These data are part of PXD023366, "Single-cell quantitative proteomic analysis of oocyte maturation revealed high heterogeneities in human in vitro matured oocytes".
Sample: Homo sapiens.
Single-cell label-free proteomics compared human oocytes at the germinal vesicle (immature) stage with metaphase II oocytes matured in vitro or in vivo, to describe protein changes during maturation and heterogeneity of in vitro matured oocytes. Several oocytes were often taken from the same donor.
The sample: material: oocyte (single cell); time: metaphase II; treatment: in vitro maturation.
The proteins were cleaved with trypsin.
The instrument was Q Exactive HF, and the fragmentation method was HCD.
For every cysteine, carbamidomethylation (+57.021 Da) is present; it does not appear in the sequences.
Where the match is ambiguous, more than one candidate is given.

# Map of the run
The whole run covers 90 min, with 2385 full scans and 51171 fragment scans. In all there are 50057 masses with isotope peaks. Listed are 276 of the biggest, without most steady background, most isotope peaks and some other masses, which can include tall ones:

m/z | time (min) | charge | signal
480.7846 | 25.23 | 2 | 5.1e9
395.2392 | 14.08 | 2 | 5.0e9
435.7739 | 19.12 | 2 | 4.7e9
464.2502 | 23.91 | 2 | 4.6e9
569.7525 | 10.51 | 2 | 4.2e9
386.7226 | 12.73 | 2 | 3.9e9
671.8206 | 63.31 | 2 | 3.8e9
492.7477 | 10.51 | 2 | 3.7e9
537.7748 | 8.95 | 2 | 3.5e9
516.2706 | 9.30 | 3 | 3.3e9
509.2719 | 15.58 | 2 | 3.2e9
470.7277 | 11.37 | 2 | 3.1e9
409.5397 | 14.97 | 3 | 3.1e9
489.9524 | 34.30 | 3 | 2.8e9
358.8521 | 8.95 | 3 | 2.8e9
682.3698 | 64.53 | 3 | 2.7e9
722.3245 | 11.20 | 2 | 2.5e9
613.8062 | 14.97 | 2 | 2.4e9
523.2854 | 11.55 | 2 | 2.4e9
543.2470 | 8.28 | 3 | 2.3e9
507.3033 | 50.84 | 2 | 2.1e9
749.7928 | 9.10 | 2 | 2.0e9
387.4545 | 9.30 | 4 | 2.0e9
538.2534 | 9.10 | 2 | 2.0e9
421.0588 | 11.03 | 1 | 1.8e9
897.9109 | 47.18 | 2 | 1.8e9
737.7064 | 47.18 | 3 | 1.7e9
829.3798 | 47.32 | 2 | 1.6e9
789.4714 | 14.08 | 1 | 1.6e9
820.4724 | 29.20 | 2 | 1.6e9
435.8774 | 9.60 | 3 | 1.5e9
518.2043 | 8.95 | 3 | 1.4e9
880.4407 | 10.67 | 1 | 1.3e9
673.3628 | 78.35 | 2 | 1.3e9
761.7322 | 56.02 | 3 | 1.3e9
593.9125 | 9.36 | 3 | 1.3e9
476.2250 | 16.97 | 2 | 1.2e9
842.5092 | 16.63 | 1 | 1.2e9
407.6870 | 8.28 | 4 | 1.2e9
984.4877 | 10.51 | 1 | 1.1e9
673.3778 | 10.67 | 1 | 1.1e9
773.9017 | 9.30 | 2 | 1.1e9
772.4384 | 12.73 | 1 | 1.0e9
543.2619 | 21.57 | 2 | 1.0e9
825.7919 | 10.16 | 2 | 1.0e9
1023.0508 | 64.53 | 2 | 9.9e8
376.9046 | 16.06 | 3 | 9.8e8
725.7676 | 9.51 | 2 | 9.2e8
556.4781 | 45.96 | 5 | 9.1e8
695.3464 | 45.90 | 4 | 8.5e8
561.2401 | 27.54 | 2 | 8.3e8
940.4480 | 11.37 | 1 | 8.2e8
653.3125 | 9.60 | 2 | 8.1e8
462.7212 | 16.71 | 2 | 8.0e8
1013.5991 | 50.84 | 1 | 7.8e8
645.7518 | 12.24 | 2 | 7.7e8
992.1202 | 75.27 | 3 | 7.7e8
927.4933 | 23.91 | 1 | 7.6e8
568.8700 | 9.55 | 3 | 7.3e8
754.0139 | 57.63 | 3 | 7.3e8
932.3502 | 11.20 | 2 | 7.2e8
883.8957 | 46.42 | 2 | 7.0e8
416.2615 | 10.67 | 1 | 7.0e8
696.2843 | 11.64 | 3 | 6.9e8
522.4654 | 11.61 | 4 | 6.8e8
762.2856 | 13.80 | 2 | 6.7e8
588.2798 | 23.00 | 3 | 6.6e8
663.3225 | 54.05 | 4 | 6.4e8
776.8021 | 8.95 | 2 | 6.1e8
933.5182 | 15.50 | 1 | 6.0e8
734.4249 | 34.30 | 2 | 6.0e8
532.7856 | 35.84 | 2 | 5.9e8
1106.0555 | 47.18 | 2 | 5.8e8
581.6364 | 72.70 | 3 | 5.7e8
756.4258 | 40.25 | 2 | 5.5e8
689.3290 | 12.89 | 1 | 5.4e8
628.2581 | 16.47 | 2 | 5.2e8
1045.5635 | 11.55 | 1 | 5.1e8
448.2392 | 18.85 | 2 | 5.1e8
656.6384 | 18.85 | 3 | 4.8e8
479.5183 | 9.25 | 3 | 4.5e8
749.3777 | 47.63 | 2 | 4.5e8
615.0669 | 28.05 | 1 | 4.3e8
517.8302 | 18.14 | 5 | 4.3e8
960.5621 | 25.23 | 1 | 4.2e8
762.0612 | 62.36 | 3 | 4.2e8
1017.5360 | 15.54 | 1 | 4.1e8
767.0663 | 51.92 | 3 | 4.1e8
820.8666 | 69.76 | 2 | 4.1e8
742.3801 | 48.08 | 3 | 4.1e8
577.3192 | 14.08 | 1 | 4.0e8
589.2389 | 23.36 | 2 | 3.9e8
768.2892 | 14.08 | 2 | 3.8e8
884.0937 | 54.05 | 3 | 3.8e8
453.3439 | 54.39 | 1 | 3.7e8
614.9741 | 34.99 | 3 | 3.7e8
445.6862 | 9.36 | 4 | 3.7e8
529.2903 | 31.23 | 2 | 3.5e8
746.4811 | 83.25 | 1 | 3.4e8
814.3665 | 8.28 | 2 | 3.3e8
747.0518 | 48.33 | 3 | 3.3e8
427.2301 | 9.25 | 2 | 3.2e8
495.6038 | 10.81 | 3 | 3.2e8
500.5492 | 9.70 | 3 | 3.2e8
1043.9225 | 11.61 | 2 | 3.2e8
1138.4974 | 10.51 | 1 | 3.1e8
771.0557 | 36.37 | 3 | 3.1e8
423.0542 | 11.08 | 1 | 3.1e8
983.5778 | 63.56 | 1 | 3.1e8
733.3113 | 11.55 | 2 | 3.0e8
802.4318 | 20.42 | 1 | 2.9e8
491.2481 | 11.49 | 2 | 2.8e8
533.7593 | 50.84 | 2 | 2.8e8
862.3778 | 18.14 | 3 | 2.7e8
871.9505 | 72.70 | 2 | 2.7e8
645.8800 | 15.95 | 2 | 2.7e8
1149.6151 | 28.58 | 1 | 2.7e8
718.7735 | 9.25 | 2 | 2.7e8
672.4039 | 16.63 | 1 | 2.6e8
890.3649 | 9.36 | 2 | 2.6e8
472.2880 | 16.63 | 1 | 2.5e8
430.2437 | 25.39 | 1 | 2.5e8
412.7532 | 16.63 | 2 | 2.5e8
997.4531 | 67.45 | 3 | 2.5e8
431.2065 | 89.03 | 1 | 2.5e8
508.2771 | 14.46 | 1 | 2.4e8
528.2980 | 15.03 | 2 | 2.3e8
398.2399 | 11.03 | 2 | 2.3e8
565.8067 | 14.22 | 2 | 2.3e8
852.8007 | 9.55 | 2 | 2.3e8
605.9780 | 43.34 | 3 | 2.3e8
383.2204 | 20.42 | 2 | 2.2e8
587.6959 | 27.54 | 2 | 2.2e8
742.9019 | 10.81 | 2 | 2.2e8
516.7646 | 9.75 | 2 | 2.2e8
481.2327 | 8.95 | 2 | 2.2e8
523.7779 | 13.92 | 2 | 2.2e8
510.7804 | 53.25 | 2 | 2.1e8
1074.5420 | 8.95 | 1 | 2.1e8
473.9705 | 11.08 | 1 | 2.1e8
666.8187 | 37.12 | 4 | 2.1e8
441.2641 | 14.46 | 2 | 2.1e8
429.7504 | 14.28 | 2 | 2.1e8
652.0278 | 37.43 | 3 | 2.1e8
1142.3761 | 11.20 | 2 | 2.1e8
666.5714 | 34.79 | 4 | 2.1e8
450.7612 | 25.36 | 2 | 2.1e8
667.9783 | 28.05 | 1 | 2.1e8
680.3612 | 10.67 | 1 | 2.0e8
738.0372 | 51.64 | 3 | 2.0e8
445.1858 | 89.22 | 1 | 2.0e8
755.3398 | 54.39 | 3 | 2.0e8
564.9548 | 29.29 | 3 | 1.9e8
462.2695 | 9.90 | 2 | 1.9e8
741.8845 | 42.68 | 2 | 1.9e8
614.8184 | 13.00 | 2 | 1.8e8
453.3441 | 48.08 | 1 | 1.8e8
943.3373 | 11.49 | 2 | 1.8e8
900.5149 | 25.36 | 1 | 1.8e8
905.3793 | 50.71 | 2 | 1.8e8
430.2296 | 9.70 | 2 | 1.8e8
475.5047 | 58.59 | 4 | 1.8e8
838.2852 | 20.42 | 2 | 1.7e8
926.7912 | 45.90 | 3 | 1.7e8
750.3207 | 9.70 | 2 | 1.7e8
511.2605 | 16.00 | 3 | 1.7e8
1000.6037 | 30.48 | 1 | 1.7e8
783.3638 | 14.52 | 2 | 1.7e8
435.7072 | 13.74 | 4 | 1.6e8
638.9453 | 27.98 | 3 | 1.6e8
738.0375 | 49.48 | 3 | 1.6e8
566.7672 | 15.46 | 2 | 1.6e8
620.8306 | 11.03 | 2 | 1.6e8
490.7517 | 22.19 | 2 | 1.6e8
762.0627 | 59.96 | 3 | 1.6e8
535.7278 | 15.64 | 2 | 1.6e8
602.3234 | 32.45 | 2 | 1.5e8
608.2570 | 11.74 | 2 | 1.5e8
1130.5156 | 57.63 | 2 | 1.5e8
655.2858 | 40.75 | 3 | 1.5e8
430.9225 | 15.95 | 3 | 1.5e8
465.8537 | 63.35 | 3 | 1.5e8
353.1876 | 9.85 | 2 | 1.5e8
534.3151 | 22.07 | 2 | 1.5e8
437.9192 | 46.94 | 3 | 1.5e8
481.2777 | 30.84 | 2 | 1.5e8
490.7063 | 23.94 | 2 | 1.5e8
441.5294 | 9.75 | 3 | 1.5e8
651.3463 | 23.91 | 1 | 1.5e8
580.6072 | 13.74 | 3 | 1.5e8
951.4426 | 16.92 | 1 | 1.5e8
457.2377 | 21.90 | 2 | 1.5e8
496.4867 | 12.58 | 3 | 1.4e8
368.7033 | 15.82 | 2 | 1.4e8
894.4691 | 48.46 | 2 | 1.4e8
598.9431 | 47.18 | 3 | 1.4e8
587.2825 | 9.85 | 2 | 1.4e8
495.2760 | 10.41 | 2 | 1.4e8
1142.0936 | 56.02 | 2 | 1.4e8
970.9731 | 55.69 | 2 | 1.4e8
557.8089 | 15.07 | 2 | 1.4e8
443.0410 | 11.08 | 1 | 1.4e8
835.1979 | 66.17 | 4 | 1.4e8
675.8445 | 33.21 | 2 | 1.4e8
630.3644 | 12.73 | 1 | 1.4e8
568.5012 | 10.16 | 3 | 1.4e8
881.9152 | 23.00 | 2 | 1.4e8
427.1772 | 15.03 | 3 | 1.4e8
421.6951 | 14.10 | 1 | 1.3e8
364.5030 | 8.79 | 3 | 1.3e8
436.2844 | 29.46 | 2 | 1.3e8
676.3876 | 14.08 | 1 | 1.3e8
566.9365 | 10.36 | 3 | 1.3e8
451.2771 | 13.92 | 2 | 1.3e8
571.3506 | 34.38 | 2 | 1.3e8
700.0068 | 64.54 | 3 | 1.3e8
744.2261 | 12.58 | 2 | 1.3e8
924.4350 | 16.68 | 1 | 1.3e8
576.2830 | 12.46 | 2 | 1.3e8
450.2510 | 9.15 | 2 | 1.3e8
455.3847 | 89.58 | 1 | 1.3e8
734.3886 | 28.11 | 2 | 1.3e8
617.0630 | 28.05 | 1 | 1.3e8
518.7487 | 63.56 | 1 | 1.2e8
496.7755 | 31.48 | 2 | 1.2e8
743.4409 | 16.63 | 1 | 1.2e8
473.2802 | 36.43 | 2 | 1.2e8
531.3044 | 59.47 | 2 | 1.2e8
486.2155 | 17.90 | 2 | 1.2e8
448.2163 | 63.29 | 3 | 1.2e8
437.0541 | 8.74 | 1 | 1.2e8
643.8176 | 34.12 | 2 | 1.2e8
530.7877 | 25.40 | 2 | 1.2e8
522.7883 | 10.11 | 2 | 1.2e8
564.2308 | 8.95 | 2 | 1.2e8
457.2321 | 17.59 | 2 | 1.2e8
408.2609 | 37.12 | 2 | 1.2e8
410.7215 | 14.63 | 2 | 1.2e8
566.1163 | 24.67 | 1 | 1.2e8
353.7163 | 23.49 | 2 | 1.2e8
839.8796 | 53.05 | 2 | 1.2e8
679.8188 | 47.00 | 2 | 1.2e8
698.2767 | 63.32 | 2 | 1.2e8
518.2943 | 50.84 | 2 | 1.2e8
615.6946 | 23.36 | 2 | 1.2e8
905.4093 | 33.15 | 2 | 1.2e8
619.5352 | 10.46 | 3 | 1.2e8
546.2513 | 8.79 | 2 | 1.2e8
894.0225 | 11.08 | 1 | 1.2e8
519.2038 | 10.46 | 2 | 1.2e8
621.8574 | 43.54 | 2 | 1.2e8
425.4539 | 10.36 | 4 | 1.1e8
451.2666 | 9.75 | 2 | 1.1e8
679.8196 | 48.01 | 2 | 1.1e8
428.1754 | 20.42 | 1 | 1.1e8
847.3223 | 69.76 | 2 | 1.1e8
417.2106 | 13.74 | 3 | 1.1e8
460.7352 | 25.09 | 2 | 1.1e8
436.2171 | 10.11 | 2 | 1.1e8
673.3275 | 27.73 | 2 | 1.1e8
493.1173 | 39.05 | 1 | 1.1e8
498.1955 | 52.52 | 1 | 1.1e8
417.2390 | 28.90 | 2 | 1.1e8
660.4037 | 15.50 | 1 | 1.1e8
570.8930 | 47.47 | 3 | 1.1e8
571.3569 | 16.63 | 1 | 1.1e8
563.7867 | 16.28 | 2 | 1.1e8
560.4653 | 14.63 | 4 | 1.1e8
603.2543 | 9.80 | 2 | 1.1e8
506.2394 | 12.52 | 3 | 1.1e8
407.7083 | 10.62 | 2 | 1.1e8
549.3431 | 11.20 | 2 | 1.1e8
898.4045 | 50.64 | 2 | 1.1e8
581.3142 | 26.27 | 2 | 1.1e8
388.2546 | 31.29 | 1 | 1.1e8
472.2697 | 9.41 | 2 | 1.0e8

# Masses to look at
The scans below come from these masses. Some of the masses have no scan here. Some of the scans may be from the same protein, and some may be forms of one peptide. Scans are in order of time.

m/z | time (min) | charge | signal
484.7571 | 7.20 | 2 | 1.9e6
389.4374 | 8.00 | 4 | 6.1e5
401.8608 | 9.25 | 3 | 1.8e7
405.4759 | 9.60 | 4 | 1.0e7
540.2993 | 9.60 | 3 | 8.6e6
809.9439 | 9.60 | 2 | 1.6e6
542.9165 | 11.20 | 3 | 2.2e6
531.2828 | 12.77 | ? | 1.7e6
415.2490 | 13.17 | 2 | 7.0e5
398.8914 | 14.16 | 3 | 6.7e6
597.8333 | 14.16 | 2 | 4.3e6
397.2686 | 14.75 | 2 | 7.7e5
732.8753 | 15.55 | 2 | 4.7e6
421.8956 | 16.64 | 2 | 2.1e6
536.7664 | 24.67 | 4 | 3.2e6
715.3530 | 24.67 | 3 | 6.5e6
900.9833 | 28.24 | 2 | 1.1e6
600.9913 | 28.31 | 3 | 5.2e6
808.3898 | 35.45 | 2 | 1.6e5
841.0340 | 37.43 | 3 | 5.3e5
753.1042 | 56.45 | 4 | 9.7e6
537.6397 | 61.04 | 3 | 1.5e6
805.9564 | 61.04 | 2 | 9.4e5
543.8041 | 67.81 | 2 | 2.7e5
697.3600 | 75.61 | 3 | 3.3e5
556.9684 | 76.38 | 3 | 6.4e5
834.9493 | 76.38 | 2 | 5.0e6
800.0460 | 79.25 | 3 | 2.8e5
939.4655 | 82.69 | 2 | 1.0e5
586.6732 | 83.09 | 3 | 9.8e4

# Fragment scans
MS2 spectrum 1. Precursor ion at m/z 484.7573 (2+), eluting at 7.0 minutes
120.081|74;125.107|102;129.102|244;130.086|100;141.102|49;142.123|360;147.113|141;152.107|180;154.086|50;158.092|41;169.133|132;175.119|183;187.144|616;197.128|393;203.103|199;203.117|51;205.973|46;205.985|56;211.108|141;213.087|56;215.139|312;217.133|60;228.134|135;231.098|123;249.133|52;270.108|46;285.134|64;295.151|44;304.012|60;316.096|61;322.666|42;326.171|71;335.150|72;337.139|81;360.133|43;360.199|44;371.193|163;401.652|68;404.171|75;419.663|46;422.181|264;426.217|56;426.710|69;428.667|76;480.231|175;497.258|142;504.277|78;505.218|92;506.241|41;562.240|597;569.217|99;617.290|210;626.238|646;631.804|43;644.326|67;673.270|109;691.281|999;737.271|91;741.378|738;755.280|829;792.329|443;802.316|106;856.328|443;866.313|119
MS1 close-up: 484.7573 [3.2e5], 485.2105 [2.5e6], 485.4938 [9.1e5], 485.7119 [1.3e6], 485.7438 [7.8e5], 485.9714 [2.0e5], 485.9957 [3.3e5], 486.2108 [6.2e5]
Proposed sequence: VQPFHQGR, almost certain, 98%
From: Actin-like protein 8 (ACTL8, Q9H568)
Labelled peaks: 120.08 = Imm-F | 158.09 = y1-NH3 | 175.12 = y1 | 211.11 = b2-NH3 | 228.13 = b2 | 249.13 = y4^2+ | 322.67 = y5^2+ | 360.20 = y3 | 371.19 = y6^2+ | 426.71 = y7-NH3^2+ | 480.23 = y4-NH3 | 497.26 = y4 | 644.33 = y5 | 741.38 = y6

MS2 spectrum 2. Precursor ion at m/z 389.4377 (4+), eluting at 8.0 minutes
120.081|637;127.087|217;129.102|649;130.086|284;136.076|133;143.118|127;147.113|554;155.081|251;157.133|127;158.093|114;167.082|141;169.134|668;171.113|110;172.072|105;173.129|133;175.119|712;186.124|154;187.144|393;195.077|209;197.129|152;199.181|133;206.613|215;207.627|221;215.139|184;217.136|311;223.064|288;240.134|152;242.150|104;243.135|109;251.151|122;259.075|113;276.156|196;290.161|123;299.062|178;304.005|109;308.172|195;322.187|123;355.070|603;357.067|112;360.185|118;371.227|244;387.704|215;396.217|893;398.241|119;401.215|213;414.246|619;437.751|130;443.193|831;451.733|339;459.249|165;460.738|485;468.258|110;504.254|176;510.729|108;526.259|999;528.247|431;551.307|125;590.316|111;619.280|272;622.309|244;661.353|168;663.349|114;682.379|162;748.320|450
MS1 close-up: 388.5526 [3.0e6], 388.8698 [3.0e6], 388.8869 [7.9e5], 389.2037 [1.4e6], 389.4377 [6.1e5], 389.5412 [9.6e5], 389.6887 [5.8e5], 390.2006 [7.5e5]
Proposed sequence: NVGMPVAHMESPER via the M+1 peak, more likely than not, 65%
From: Ankyrin repeat domain-containing protein 26 (ANKRD26, Q9UPS8), if the peptide is right
Labelled peaks: 158.09 = y1-NH3 | 175.12 = y1 | 186.12 = a2 | 401.22 = y3 | 443.19 = y7^2+ | 528.25 = y9^2+ | 748.32 = y6

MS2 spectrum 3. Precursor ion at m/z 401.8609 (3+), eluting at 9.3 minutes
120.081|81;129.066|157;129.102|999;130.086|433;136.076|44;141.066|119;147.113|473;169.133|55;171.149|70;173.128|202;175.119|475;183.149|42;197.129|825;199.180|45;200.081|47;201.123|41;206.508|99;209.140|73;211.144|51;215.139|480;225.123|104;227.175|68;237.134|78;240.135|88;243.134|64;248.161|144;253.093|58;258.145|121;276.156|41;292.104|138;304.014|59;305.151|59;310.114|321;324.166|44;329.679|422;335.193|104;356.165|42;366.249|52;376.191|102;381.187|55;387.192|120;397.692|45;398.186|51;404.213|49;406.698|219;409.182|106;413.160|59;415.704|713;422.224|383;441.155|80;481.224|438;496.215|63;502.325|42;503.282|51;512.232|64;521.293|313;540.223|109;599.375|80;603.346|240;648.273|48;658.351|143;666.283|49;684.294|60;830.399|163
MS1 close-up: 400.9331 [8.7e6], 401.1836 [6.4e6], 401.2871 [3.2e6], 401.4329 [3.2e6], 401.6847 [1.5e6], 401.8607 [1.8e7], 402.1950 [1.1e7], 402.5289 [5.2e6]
Proposed sequence: ELMGDHVSSTK, almost certain, 99%
From: Actin-like protein 8 (ACTL8, Q9H568)
Labelled peaks: 129.10 = y1-H2O | 130.09 = y1-NH3 | 147.11 = y1 | 209.14 = int HV-CO | 215.14 = a2 | 225.12 = b2-H2O | 237.13 = int HV | 243.13 = b2 | 248.16 = y2 | 253.09 = int DH | 310.11 = int GDH | 324.17 = int HVS | 329.68 = y6^2+ | 335.19 = y3 | 356.17 = b3-H2O | 387.19 = y7^2+ | 404.21 = y4-H2O | 406.70 = y8-H2O^2+ | 409.18 = int GDHV | 415.70 = y8^2+ | 422.22 = y4 | 441.16 = int MGDH | 481.22 = y9^2+ | 503.28 = y5-H2O | 521.29 = y5 | 658.35 = y6 | 830.40 = y8

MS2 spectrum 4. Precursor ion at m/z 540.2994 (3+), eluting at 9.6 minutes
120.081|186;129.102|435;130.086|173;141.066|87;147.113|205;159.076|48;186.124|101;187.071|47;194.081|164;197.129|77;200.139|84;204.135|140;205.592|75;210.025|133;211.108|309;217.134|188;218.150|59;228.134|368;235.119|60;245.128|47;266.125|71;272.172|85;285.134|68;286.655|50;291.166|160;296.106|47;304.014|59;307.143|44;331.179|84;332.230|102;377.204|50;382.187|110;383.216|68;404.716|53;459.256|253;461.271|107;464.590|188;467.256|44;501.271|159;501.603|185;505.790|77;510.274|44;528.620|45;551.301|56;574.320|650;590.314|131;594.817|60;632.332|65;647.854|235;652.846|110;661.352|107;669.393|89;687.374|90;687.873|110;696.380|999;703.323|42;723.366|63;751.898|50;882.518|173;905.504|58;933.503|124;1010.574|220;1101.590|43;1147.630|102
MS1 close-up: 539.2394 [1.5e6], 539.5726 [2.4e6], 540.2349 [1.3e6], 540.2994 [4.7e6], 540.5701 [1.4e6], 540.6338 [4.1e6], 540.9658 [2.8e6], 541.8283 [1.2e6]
Compared with scan 1, this peptide measures about 650.38 Da heavier. The peaks in common include that scan's b2. Moved by the same mass, divided by the ion's charge: scan 1's y3 to 1010.57 (y10 here), y4 to 1147.63 (y11 here), y4^2+ to 574.32 (y11^2+ here), y5^2+ to 647.85 (y12^2+ here), y6^2+ to 696.38 (y13^2+ here).
Proposed sequence: VQPFHQGRPLPASGK, almost certain, 99%
From: Actin-like protein 8 (ACTL8, Q9H568)
Labelled peaks: 120.08 = Imm-F | 129.10 = y1-H2O | 130.09 = y1-NH3 | 141.07 = int AS-H2O | 147.11 = y1 | 159.08 = int AS | 186.12 = y2-H2O | 200.14 = a2 | 204.14 = y2 | 211.11 = b2-NH3 | 217.13 = int PF-CO | 228.13 = b2 | 245.13 = int PF | 266.13 = int HQ | 285.13 = int FH | 291.17 = y3 | 382.19 = int PFH | 459.26 = y5 | 464.59 = y13^3+ | 505.79 = y10^2+ | 574.32 = y11^2+ | 647.85 = y12^2+ | 669.39 = y7 | 687.37 = y13-H2O^2+ | 687.87 = y13-NH3^2+ | 696.38 = y13^2+ | 723.37 = int PFHQGR | 751.90 = y14-NH3^2+ | 882.52 = y9 | 1010.57 = y10 | 1147.63 = y11

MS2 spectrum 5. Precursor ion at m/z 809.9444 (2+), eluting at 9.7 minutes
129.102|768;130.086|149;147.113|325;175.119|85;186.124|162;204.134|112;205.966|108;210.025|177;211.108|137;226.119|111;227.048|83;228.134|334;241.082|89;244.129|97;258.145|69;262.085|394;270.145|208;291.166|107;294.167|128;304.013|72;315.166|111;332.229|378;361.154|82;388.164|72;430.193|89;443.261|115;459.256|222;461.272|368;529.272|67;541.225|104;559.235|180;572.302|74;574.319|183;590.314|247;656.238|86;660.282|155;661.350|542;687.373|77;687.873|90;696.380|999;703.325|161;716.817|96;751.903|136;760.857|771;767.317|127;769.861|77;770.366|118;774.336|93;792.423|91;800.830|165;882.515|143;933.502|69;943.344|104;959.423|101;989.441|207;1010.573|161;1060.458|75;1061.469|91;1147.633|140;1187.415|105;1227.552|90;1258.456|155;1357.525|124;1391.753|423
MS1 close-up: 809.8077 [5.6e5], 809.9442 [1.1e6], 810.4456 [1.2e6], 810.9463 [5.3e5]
Same neutral mass as scan 4, in a different charge state and at about the same time. Recurring here: that scan's y2, y3, y5, y9, y10, y11, y11^2+ and y13^2+.
Proposed sequence: VQPFHQGRPLPASGK, almost certain, 99%
From: Actin-like protein 8 (ACTL8, Q9H568)
Labelled peaks: 129.10 = y1-H2O | 130.09 = y1-NH3 | 147.11 = y1 | 186.12 = y2-H2O | 204.13 = y2 | 211.11 = b2-NH3 | 228.13 = b2 | 291.17 = y3 | 459.26 = y5 | 572.30 = b10-NH3^2+ | 574.32 = y11^2+ | 687.37 = y13-H2O^2+ | 687.87 = y13-NH3^2+ | 696.38 = y13^2+ | 751.90 = y14-NH3^2+ | 882.52 = y9 | 1010.57 = y10 | 1147.63 = y11 | 1391.75 = y13

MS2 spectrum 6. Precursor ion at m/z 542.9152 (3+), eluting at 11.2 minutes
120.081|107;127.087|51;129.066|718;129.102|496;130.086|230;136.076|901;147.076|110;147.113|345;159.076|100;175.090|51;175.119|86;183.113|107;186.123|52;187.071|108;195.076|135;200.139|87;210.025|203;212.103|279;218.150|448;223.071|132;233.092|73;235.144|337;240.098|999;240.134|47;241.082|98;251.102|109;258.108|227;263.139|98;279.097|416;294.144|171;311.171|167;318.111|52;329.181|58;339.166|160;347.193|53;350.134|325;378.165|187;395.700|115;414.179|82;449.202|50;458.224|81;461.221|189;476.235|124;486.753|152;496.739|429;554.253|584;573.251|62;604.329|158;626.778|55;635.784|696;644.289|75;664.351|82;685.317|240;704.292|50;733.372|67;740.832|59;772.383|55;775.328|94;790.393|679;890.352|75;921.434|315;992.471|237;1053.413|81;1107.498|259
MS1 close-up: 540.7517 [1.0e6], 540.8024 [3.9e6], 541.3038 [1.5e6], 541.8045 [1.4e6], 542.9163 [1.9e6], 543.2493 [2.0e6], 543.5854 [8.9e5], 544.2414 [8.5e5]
Proposed sequence: EQVYDAMGEKEEAK, almost certain, 99%
From: Nuclear autoantigenic sperm protein (NASP, P49321)
Labelled peaks: 129.10 = y1-H2O | 130.09 = y1-NH3 | 136.08 = Imm-Y | 147.11 = y1 | 159.08 = int DA-CO | 187.07 = int DA | 200.14 = y2-H2O | 218.15 = y2 | 235.14 = int VY-CO | 240.10 = b2-H2O | 241.08 = b2-NH3 | 251.10 = int YD-CO | 258.11 = b2 | 263.14 = int VY | 279.10 = int YD | 318.11 = int DAM | 329.18 = a3 | 339.17 = b3-H2O | 347.19 = y3 | 350.13 = int YDA | 378.17 = int VYD | 395.70 = y7^2+ | 449.20 = int VYDA | 458.22 = y4-H2O | 461.22 = y8^2+ | 476.24 = y4 | 496.74 = y9^2+ | 554.25 = y10^2+ | 604.33 = y5 | 626.78 = y11-H2O^2+ | 635.78 = y11^2+ | 685.32 = y12^2+ | 733.37 = y6 | 740.83 = y13-NH3^2+ | 772.38 = y7-H2O | 790.39 = y7 | 921.43 = y8 | 992.47 = y9 | 1107.50 = y10

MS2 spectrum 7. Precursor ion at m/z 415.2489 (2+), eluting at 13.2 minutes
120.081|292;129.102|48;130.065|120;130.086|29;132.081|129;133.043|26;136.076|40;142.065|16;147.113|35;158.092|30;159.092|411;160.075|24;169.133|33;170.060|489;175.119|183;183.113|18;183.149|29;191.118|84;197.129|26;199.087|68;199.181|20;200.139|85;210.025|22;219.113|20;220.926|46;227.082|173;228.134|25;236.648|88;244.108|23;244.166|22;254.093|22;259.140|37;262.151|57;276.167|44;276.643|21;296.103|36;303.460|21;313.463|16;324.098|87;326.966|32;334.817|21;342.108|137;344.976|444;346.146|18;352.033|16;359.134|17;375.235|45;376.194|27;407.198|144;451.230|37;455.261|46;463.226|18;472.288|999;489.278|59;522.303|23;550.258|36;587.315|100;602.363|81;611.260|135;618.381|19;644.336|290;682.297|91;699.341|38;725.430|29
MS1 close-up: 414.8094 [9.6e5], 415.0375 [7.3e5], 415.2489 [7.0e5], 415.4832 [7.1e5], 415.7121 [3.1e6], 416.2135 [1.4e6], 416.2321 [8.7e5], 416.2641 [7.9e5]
Proposed sequence: NILNSIR, about even, 60%
Labelled peaks: 158.09 = y1-NH3 | 175.12 = y1 | 200.14 = a2 | 228.13 = b2 | 375.24 = y3 | 455.26 = b4 | 489.28 = y4 | 602.36 = y5
Probable second peptide in the scan: WGDPVTR, charge 2, m/z 415.71; its peaks: 244.11 = b2 | 276.17 = y2 | 359.13 = b3 | 472.29 = y4 | 587.32 = y5 | 644.34 = y6

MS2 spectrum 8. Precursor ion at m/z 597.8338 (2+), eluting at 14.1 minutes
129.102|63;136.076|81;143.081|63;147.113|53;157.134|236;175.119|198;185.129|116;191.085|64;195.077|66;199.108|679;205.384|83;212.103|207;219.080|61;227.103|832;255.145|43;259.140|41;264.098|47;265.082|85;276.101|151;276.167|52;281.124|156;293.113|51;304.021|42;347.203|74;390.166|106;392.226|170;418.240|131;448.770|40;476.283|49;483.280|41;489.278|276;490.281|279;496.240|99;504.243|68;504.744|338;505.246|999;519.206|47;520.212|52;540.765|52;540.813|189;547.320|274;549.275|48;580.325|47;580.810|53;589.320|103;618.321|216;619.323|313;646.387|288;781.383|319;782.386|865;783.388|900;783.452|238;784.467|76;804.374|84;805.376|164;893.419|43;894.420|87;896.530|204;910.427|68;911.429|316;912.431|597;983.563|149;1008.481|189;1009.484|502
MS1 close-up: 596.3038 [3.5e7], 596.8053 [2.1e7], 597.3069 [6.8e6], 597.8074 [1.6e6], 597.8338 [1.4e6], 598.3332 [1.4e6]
Proposed sequence: NPSLHVASLTR, almost certain, 99%
From: Cyclin-I2 (CCNI2, Q6ZMN8)
Labelled peaks: 175.12 = y1 | 195.08 = b2-NH3 | 212.10 = b2 | 259.14 = y2-NH3 | 276.17 = y2 | 281.12 = b3-H2O | 392.23 = y7^2+ | 448.77 = y8^2+ | 476.28 = y4 | 483.28 = y9-H2O^2+ | 540.81 = y10^2+ | 547.32 = y5 | 549.28 = b5 | 589.32 = prec-NH3^2+ | 646.39 = y6 | 783.45 = y7 | 896.53 = y8 | 983.56 = y9
Probable second peptide in the scan: LAPEYEAAATR, charge 2, m/z 596.30; its peaks: 185.13 = b2 | 347.20 = y3 | 418.24 = y4 | 489.28 = y5 | 618.32 = y6 | 781.38 = y7 | 910.43 = y8

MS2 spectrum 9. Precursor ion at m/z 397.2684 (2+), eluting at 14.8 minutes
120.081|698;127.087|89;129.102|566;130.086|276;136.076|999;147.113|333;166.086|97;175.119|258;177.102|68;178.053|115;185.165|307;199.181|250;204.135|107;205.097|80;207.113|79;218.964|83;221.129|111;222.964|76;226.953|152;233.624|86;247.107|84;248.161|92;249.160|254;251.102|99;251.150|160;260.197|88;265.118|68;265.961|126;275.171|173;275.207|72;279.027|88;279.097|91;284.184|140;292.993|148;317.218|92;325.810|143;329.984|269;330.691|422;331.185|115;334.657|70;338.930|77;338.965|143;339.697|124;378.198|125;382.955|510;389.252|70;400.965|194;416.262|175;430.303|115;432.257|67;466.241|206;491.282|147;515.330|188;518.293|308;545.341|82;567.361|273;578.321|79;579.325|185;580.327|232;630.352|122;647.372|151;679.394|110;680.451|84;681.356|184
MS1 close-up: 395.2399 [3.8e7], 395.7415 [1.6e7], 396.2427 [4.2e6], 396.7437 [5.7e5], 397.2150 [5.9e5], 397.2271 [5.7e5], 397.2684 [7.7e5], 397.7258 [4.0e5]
Proposed sequence: ILHLLGK, highly likely, 85%
Labelled peaks: 129.10 = y1-H2O | 130.09 = y1-NH3 | 147.11 = y1 | 199.18 = a2 | 204.14 = y2 | 284.18 = y5^2+ | 317.22 = y3 | 430.30 = y4 | 567.36 = y5 | 680.45 = y6

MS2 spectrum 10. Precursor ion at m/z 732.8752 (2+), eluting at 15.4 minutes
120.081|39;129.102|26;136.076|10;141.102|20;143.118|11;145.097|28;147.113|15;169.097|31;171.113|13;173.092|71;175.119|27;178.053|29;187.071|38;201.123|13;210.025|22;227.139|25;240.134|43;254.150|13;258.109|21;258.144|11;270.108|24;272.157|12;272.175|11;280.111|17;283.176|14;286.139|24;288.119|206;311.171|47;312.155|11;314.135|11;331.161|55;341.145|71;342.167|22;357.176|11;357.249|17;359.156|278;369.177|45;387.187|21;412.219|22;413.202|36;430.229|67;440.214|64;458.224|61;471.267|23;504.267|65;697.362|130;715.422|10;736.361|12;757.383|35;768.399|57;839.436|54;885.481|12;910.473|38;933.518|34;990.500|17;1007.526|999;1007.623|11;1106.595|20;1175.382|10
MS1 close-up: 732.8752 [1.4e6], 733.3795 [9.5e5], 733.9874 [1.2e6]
Proposed sequence: TADAVPAAAPEQAPR, almost certain, 99%
From: Cyclin-I2 (CCNI2, Q6ZMN8)
Labelled peaks: 141.10 = int PA-CO | 143.12 = int AV-CO | 145.10 = a2 | 169.10 = int PA | 171.11 = int AV | 173.09 = b2 | 175.12 = y1 | 187.07 = int AD | 240.13 = int PAA | 258.11 = int EQ | 270.11 = b3-H2O | 272.18 = y2 | 286.14 = int DAV | 288.12 = b3 | 311.17 = int PAAA | 331.16 = a4 | 341.15 = b4-H2O | 357.18 = int ADAV | 359.16 = b4 | 369.18 = int AAPE | 430.23 = a5 | 440.21 = b5-H2O | 458.22 = b5 | 471.27 = y4 | 504.27 = y10^2+ | 839.44 = y8 | 910.47 = y9 | 990.50 = y10-NH3 | 1007.53 = y10 | 1106.60 = y11

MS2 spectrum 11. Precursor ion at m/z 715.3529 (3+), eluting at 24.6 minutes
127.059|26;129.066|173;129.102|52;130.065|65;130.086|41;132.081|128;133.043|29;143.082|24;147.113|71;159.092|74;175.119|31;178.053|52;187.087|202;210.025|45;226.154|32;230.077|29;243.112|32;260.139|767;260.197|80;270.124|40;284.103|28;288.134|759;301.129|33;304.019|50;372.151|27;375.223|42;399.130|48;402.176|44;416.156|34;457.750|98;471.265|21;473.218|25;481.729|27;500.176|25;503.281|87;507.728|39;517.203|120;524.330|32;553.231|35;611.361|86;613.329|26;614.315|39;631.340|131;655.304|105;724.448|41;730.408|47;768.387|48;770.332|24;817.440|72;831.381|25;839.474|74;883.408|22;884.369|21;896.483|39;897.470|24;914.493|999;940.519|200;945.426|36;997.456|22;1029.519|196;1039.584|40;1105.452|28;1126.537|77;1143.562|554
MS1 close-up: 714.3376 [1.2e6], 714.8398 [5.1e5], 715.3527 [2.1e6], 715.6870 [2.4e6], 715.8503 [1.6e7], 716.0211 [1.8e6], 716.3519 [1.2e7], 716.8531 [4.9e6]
Proposed sequence: KPTDGASSSNCVTDISHLVR, highly likely, 90%
From: Nuclear autoantigenic sperm protein (NASP, P49321)
Labelled peaks: 133.04 = Imm-C(cam) | 175.12 = y1 | 226.15 = b2 | 473.22 = b10^2+ | 524.33 = y4 | 553.23 = b11^2+ | 611.36 = y5 | 724.45 = y6 | 831.38 = b9 | 839.47 = y7 | 940.52 = y8 | 945.43 = b10 | 1039.58 = y9 | 1105.45 = b11

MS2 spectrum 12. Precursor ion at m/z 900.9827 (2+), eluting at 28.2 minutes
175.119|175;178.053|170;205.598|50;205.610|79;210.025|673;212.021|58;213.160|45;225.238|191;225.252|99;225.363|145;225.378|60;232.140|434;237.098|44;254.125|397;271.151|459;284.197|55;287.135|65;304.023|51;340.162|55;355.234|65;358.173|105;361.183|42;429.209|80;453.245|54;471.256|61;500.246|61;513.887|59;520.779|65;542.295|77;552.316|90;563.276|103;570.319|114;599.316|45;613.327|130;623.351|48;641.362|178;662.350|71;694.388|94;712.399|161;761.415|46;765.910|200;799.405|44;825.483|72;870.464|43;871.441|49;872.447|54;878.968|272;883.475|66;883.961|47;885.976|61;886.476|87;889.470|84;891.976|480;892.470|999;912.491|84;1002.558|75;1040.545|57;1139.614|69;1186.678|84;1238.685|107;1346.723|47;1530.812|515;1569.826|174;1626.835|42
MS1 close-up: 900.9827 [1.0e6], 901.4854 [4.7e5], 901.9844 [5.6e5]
Proposed sequence: NRPSSGSLIQVVTTEGR, almost certain, 99%
From: Dihydropteridine reductase (QDPR, P09417)
Labelled peaks: 175.12 = y1 | 232.14 = y2 | 254.13 = b2-NH3 | 271.15 = b2 | 355.23 = int LIQ | 361.18 = y3 | 520.78 = b10^2+ | 563.28 = y5 | 662.35 = y6 | 761.42 = y7 | 765.91 = y15^2+ | 799.41 = b8 | 872.45 = y8-NH3 | 889.47 = y8 | 891.98 = prec-H2O^2+ | 892.47 = prec-NH3^2+ | 912.49 = b9 | 1002.56 = y9 | 1040.55 = b10 | 1139.61 = b11 | 1238.69 = b12 | 1346.72 = y13 | 1530.81 = y15 | 1569.83 = b15 | 1626.84 = b16

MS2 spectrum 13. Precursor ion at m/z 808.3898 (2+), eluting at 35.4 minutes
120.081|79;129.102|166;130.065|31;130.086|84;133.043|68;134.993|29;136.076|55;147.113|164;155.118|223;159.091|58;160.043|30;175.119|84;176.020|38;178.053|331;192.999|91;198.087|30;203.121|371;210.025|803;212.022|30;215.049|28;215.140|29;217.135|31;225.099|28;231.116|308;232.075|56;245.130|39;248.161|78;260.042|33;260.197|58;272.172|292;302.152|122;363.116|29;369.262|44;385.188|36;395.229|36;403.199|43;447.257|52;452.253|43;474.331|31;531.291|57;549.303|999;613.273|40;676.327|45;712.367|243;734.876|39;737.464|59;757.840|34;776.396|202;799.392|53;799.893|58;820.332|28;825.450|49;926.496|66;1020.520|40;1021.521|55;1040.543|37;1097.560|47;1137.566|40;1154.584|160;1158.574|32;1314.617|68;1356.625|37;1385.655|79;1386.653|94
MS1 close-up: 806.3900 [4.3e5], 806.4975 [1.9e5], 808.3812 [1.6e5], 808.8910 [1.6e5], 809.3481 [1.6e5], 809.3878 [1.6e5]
Proposed sequence: VMACGGNTLYPGFTK, almost certain, 99%
From: Actin-like protein 8 (ACTL8, Q9H568)
Labelled peaks: 120.08 = Imm-F | 129.10 = y1-H2O | 130.09 = y1-NH3 | 133.04 = Imm-C(cam) | 136.08 = Imm-Y | 147.11 = y1 | 203.12 = a2 | 215.14 = int TL | 231.12 = b2 | 232.08 = int AC | 248.16 = y2 | 302.15 = b3 | 363.12 = int MAC | 395.23 = y3 | 403.20 = int PGFT | 452.25 = y4 | 531.29 = y5-H2O | 549.30 = y5 | 712.37 = y6 | 825.45 = y7 | 926.50 = y8 | 1040.54 = y9 | 1097.56 = y10 | 1137.57 = y11-NH3 | 1154.58 = y11 | 1314.62 = y12 | 1385.66 = y13 | 1386.65 = y13 13C

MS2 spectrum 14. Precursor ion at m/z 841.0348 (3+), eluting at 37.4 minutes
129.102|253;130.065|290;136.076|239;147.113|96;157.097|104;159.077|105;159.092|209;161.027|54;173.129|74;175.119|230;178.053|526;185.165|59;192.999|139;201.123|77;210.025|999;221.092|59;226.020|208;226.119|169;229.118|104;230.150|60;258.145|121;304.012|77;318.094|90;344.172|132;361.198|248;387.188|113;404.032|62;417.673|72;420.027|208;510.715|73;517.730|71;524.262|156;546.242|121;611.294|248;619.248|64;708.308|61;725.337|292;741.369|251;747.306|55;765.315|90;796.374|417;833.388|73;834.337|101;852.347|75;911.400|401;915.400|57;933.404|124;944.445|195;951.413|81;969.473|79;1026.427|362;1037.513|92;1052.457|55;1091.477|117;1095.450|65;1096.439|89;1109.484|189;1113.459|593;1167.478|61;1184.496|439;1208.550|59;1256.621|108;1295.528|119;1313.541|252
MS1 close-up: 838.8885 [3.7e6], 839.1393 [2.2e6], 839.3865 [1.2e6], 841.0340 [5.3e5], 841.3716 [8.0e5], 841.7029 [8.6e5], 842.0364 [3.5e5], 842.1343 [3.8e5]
Proposed sequence: YGSGSGQQSVTGVEASDDANSYWR, almost certain, 99%
From: Stromal cell-derived factor 2-like protein 1 (SDF2L1, Q9HCN8)
Labelled peaks: 129.10 = int GV-CO | 136.08 = Imm-Y | 157.10 = int GV | 159.08 = int TG | 159.09 = Imm-W | 173.13 = int VT-CO | 175.12 = y1 | 201.12 = int VT | 221.09 = b2 | 229.12 = int VE | 258.15 = int VTG | 318.09 = int SDD | 344.17 = y2-NH3 | 361.20 = y2 | 387.19 = int TGVE | 524.26 = y3 | 611.29 = y4 | 619.25 = b7-H2O | 708.31 = y5-NH3 | 725.34 = y5 | 747.31 = b8-H2O | 765.32 = b8 | 796.37 = y6 | 834.34 = b9-H2O | 852.35 = b9 | 911.40 = y7 | 933.40 = b10-H2O | 951.41 = b10 | 1026.43 = y8 | 1052.46 = b11 | 1091.48 = b12-H2O | 1095.45 = y9-H2O | 1096.44 = y9-NH3 | 1109.48 = b12 | 1113.46 = y9 | 1167.48 = y10-NH3 | 1184.50 = y10 | 1208.55 = b13 | 1295.53 = y11-H2O | 1313.54 = y11

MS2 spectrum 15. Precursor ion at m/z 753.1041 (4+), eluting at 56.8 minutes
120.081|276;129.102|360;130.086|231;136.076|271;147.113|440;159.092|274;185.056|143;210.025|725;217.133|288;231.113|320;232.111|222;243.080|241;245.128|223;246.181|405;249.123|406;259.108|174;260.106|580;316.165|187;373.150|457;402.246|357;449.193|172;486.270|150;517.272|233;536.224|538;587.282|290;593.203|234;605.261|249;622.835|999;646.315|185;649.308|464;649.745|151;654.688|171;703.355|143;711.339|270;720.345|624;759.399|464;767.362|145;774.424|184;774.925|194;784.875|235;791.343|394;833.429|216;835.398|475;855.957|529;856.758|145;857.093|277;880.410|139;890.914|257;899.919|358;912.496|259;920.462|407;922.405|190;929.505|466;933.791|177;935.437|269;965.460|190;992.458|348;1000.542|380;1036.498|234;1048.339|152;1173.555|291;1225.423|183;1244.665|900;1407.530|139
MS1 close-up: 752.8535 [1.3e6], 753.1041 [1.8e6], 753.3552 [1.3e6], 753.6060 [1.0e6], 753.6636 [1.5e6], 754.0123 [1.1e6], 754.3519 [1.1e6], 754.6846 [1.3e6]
Proposed sequence: none found

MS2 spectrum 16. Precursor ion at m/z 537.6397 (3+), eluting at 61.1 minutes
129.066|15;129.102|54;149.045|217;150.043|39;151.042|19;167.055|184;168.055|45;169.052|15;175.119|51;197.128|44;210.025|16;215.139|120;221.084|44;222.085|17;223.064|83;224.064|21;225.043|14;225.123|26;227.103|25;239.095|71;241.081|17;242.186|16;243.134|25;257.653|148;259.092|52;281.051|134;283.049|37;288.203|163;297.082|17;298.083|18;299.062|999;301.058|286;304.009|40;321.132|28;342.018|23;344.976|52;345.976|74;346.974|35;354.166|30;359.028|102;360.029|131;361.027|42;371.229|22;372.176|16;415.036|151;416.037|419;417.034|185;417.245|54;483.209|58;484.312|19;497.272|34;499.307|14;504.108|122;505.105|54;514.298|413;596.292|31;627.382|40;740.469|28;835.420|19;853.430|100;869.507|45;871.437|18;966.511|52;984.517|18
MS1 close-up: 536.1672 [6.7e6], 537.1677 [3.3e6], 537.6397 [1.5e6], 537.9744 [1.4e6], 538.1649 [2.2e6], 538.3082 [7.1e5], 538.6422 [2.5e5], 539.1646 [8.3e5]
Proposed sequence: EIEELKELLPEIR, almost certain, 99%
From: Nuclear autoantigenic sperm protein (NASP, P49321)
Labelled peaks: 175.12 = y1 | 215.14 = a2 | 225.12 = b2-H2O | 243.13 = b2 | 257.65 = y4^2+ | 288.20 = y2 | 354.17 = b3-H2O | 371.23 = int ELK | 372.18 = b3 | 417.25 = y3 | 483.21 = b4-H2O | 484.31 = int LKEL | 497.27 = y4-NH3 | 499.31 = y8^2+ | 514.30 = y4 | 596.29 = b5-H2O | 627.38 = y5 | 740.47 = y6 | 853.43 = b7-H2O | 869.51 = y7 | 871.44 = b7 | 966.51 = b8-H2O | 984.52 = b8

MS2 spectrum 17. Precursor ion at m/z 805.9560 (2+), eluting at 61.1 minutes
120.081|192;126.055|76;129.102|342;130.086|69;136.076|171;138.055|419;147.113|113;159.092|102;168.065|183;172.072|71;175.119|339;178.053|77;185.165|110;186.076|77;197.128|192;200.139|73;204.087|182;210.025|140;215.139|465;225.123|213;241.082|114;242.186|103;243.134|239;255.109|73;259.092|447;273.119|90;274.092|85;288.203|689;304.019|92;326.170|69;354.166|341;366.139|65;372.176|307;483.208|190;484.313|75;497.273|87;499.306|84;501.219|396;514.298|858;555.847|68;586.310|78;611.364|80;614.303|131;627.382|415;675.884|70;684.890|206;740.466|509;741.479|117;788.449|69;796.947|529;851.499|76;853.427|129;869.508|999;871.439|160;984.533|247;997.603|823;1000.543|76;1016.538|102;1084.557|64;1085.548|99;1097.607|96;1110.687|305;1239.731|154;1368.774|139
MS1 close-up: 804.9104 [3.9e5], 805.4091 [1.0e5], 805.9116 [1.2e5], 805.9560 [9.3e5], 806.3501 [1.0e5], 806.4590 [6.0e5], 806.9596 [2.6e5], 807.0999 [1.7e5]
Same neutral mass as scan 16, in a different charge state and at about the same time. Shared peaks include scan 16's b8, y1, y2, y4, y5, y6, y7 and y8^2+.
Proposed sequence: EIEELKELLPEIR, almost certain, 99%
From: Nuclear autoantigenic sperm protein (NASP, P49321)
Labelled peaks: 175.12 = y1 | 215.14 = a2 | 225.12 = b2-H2O | 241.08 = int EE-H2O | 242.19 = int LK | 243.13 = b2 | 259.09 = int EE | 288.20 = y2 | 354.17 = b3-H2O | 372.18 = b3 | 483.21 = b4-H2O | 484.31 = int LKEL | 497.27 = y4-NH3 | 499.31 = y8^2+ | 501.22 = b4 | 514.30 = y4 | 555.85 = y9^2+ | 586.31 = a5 | 611.36 = y10-H2O^2+ | 614.30 = b5 | 627.38 = y5 | 675.88 = y11-H2O^2+ | 684.89 = y11^2+ | 740.47 = y6 | 796.95 = prec-H2O^2+ | 851.50 = y7-H2O | 853.43 = b7-H2O | 869.51 = y7 | 871.44 = b7 | 984.53 = b8 | 997.60 = y8 | 1097.61 = b9 | 1110.69 = y9 | 1239.73 = y10 | 1368.77 = y11

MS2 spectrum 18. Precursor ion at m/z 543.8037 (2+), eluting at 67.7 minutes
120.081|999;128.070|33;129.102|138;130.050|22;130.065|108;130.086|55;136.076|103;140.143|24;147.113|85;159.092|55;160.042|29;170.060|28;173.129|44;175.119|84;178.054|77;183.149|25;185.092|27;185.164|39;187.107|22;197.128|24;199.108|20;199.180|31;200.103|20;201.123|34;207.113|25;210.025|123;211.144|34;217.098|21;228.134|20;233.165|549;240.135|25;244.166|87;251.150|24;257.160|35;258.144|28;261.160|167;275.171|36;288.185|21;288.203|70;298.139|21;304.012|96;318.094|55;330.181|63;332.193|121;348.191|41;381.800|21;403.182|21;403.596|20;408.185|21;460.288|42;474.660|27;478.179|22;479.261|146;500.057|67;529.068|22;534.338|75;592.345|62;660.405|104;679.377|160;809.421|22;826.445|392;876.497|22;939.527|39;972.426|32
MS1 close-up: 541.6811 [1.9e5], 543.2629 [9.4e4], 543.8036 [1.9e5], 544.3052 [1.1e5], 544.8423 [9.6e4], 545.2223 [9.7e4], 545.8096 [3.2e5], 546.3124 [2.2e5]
Proposed sequence: FLFSLFGQK, almost certain, 99%
From: Aminoacyl tRNA synthase complex-interacting multifunctional protein 2 (AIMP2, Q13155)
Labelled peaks: 120.08 = Imm-F | 129.10 = y1-H2O | 130.09 = y1-NH3 | 147.11 = y1 | 173.13 = int SL-CO | 201.12 = int SL | 233.17 = a2 | 240.14 = y4^2+ | 257.16 = y2-H2O | 258.14 = y2-NH3 | 261.16 = b2 | 275.17 = y2 | 330.18 = int LFS-H2O | 332.19 = y3 | 348.19 = int LFS | 479.26 = y4 | 592.35 = y5 | 679.38 = y6 | 809.42 = y7-NH3 | 826.45 = y7 | 939.53 = y8

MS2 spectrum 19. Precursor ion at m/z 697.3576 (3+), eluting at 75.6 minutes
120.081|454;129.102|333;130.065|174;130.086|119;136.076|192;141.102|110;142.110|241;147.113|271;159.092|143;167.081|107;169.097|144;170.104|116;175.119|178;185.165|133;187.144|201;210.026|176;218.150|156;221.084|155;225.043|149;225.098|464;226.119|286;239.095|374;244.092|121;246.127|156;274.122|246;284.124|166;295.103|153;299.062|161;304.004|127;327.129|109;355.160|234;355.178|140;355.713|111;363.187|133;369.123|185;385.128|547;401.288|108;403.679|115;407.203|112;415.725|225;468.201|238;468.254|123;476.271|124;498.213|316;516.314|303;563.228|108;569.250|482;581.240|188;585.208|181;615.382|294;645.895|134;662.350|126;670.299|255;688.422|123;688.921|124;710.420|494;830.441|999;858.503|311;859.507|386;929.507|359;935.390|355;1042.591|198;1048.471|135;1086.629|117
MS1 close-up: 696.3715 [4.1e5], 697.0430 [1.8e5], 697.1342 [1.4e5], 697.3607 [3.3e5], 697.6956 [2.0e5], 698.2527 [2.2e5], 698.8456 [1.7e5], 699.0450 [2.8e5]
Proposed sequence: LCGSYPQELIVPAWITDK, almost certain, 99%
From: Phosphatidylinositol-3,5-bisphosphate 3-phosphatase MTMR3 (MTMR3, Q13615)
Labelled peaks: 129.10 = y1-H2O | 130.09 = y1-NH3 | 136.08 = Imm-Y | 147.11 = y1 | 159.09 = Imm-W | 246.13 = a2 | 274.12 = b2 | 355.16 = int PQE | 355.18 = int PAW | 363.19 = y3 | 415.73 = y7^2+ | 476.27 = y4 | 563.23 = b5-H2O | 581.24 = b5 | 662.35 = y5 | 830.44 = y7 | 929.51 = y8 | 935.39 = b8 | 1042.59 = y9 | 1048.47 = b9

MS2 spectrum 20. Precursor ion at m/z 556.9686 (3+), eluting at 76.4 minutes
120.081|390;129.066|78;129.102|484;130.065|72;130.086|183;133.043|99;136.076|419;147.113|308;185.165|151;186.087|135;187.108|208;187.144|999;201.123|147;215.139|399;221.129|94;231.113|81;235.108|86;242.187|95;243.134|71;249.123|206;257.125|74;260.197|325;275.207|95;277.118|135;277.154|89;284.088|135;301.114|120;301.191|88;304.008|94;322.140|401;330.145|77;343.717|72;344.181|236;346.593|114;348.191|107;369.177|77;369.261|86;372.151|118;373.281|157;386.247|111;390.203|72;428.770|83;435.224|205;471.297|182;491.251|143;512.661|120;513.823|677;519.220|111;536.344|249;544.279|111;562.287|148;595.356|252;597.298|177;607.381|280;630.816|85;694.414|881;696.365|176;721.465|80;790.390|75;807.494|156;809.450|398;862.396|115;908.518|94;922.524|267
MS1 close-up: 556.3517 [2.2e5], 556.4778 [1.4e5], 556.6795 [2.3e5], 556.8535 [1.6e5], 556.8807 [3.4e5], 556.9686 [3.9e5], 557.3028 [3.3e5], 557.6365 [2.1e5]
Proposed sequence: TLEFAGQDLSAYLLK, almost certain, 99%
From: Actin-like protein 8 (ACTL8, Q9H568)
Labelled peaks: 120.08 = Imm-F | 129.07 = int AG | 129.10 = y1-H2O | 130.09 = y1-NH3 | 136.08 = Imm-Y | 147.11 = y1 | 186.09 = int GQ | 187.14 = y3^2+ | 201.12 = int LS | 215.14 = b2 | 235.11 = int AY | 242.19 = y2-H2O | 243.13 = int LE | 249.12 = int EF-CO | 257.13 = int AGQ | 260.20 = y2 | 277.12 = int EF | 277.15 = int YL | 301.11 = int GQD | 322.14 = int SAY | 344.18 = b3 | 348.19 = int AYL | 372.15 = int AGQD | 373.28 = y3 | 390.20 = int LEF | 435.22 = int LSAY | 491.25 = b4 | 536.34 = y4 | 544.28 = b5-H2O | 562.29 = b5 | 607.38 = y5 | 694.41 = y6 | 807.49 = y7 | 862.40 = b8 | 922.52 = y8
Probable second peptide in the scan: LVRPEVDVMCTAFHDNEETFLKK, charge 5, m/z 556.48; its peaks: 275.21 = y2 | 369.26 = b3 | 595.36 = b5 | 809.45 = b7 | 908.52 = b8

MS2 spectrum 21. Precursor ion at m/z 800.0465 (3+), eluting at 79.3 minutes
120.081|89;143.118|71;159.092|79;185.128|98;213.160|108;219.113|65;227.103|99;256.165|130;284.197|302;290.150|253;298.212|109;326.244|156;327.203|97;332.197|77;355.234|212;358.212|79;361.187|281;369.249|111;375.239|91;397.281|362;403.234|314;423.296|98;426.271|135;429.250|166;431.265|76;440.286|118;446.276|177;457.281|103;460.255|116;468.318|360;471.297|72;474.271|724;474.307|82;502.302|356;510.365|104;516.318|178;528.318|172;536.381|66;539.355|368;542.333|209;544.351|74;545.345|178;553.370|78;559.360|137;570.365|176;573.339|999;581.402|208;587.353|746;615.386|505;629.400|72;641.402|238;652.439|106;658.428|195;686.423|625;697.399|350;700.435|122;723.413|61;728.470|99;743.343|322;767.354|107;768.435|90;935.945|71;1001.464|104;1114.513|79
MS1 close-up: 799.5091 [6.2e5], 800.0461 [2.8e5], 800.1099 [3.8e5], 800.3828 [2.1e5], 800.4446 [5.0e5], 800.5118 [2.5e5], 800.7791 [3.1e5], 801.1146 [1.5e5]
Proposed sequence: VAPEMFFSPQVFEQPGPSIPR plus a calcium ion in place of two protons (+37.947 Da), site not determined, about even, 40%
From: Actin-like protein 8 (ACTL8, Q9H568), if the peptide is right
Labelled peaks: 120.08 = Imm-F | 143.12 = a2 | 723.41 = y7 | 743.34 = y19^3+ | 935.95 = y16^2+ | 1001.46 = y17^2+ | 1114.51 = y19^2+

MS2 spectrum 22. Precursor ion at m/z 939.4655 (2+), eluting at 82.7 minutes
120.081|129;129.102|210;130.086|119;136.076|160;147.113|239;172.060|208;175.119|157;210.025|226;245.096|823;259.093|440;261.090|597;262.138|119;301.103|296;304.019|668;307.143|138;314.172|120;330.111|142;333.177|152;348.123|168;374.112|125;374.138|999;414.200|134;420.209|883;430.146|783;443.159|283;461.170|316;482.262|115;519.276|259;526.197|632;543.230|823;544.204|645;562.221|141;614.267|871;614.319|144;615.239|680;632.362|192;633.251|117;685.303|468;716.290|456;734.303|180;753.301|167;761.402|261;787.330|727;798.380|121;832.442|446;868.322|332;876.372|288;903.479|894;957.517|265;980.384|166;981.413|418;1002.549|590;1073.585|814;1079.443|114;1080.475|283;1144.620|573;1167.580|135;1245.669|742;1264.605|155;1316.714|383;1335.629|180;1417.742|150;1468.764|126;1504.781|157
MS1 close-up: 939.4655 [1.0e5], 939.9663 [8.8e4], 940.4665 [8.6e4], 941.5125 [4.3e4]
Proposed sequence: (ac)-AMESTATAAVAAELVSADK, almost certain, 99%
From: Nuclear autoantigenic sperm protein (NASP, P49321)
Labelled peaks: 129.10 = y1-H2O | 130.09 = y1-NH3 | 147.11 = y1 | 245.10 = b2 | 261.09 = int ME | 262.14 = y2 | 314.17 = int AEL | 330.11 = int MES-H2O | 333.18 = y3 | 348.12 = int MES | 374.14 = b3 | 420.21 = y4 | 443.16 = b4-H2O | 461.17 = b4 | 519.28 = y5 | 544.20 = b5-H2O | 562.22 = b5 | 615.24 = b6-H2O | 632.36 = y6 | 633.25 = b6 | 716.29 = b7-H2O | 734.30 = b7 | 761.40 = y7 | 787.33 = b8-H2O | 832.44 = y8 | 876.37 = b9 | 903.48 = y9 | 1002.55 = y10 | 1073.59 = y11 | 1144.62 = y12 | 1245.67 = y13 | 1316.71 = y14 | 1417.74 = y15 | 1504.78 = y16

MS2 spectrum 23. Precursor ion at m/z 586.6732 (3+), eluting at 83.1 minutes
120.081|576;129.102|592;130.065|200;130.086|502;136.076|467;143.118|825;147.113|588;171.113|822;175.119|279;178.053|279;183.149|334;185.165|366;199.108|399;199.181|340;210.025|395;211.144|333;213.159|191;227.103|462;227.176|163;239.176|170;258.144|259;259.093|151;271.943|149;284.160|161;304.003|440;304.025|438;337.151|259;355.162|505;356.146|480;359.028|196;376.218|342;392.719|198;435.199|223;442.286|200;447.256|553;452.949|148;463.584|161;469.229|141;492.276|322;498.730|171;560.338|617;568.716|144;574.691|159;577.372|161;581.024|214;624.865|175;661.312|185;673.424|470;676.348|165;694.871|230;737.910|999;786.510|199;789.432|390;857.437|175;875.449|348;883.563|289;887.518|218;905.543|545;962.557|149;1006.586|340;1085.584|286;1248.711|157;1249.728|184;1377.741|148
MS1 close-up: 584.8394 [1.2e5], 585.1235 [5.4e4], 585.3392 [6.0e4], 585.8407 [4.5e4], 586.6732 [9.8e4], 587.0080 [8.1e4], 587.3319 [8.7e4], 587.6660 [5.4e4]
Proposed sequence: GLLPEELTPLILATQK plus a sodium ion in place of a proton (+21.982 Da), site not determined, highly likely, 90%
From: Electron transfer flavoprotein subunit alpha, mitochondrial (ETFA, P13804)
Labelled peaks: 129.10 = y1-H2O | 130.09 = y1-NH3 | 143.12 = a2 | 147.11 = y1 | 171.11 = b2 | 183.15 = int LP-CO | 199.11 = int TP | 199.18 = int LL-CO | 211.14 = int LP | 227.10 = int PE | 227.18 = int LL | 258.14 = y2-NH3 | 376.22 = y3 | 442.29 = y8^2+ | 447.26 = y4 | 492.28 = b5-H2O | 560.34 = y5 | 624.87 = y11^2+ | 661.31 = b6 | 673.42 = y6 | 737.91 = y13^2+ | 786.51 = y7 | 857.44 = b8-H2O | 875.45 = b8 | 883.56 = y8 | 1085.58 = b10 | 1248.71 = y11 | 1377.74 = y12

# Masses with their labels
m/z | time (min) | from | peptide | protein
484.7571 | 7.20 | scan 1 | VQPFHQGR | ACTL8
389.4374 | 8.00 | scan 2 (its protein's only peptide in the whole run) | NVGMPVAHMESPER via the M+1 peak (uncertain) | ANKRD26, if the peptide is right (rests on one peptide)
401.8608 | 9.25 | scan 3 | ELMGDHVSSTK | ACTL8
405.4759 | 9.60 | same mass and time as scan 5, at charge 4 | VQPFHQGRPLPASGK | ACTL8
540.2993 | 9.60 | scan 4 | VQPFHQGRPLPASGK | ACTL8
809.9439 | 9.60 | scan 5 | VQPFHQGRPLPASGK | ACTL8
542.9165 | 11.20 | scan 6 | EQVYDAMGEKEEAK | NASP
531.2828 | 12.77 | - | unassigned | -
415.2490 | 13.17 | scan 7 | NILNSIR (uncertain) | -
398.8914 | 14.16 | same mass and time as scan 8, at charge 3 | NPSLHVASLTR | CCNI2
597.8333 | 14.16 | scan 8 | NPSLHVASLTR | CCNI2
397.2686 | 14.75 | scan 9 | ILHLLGK | -
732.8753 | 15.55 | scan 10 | TADAVPAAAPEQAPR | CCNI2
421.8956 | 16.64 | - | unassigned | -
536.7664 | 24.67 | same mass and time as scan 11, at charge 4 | KPTDGASSSNCVTDISHLVR | NASP
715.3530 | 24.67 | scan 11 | KPTDGASSSNCVTDISHLVR | NASP
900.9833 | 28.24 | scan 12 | NRPSSGSLIQVVTTEGR | QDPR
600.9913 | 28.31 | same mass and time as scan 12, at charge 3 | NRPSSGSLIQVVTTEGR | QDPR
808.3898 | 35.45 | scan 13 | VMACGGNTLYPGFTK | ACTL8
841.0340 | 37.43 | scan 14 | YGSGSGQQSVTGVEASDDANSYWR | SDF2L1
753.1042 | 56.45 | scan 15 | unassigned | -
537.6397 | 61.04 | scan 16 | EIEELKELLPEIR | NASP
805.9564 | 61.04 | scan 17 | EIEELKELLPEIR | NASP
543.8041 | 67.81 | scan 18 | FLFSLFGQK | AIMP2
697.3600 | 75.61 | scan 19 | LCGSYPQELIVPAWITDK | MTMR3
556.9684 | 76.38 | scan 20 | TLEFAGQDLSAYLLK | ACTL8
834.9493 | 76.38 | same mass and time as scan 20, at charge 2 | TLEFAGQDLSAYLLK | ACTL8
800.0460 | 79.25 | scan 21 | VAPEMFFSPQVFEQPGPSIPR with a calcium ion in place of two protons (+37.947 Da); the site is not settled (only a guess) | ACTL8, if the peptide is right
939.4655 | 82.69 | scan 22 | (ac)-AMESTATAAVAAELVSADK | NASP
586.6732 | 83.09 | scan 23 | GLLPEELTPLILATQK, carrying a sodium ion in place of a proton (+21.982 Da) at an undetermined site | ETFA

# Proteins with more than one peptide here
- Scans 1, 3, 4, 5, 13 and 20: 5 peptides of Actin-like protein 8 (ACTL8, Q9H568). These scans cover residues 157-186, 295-309 and 314-324 of its 366 residues. Scan 21 may belong here too.
- Scans 6, 11, 16, 17 and 22: 4 peptides of Nuclear autoantigenic sperm protein (NASP, P49321). These scans cover residues 2-20, 145-158, 638-650 and 698-717 of its 788 residues.
- Scans 8 and 10: 2 peptides of Cyclin-I2 (CCNI2, Q6ZMN8). These scans cover residues 88-102 and 278-288 of its 369 residues.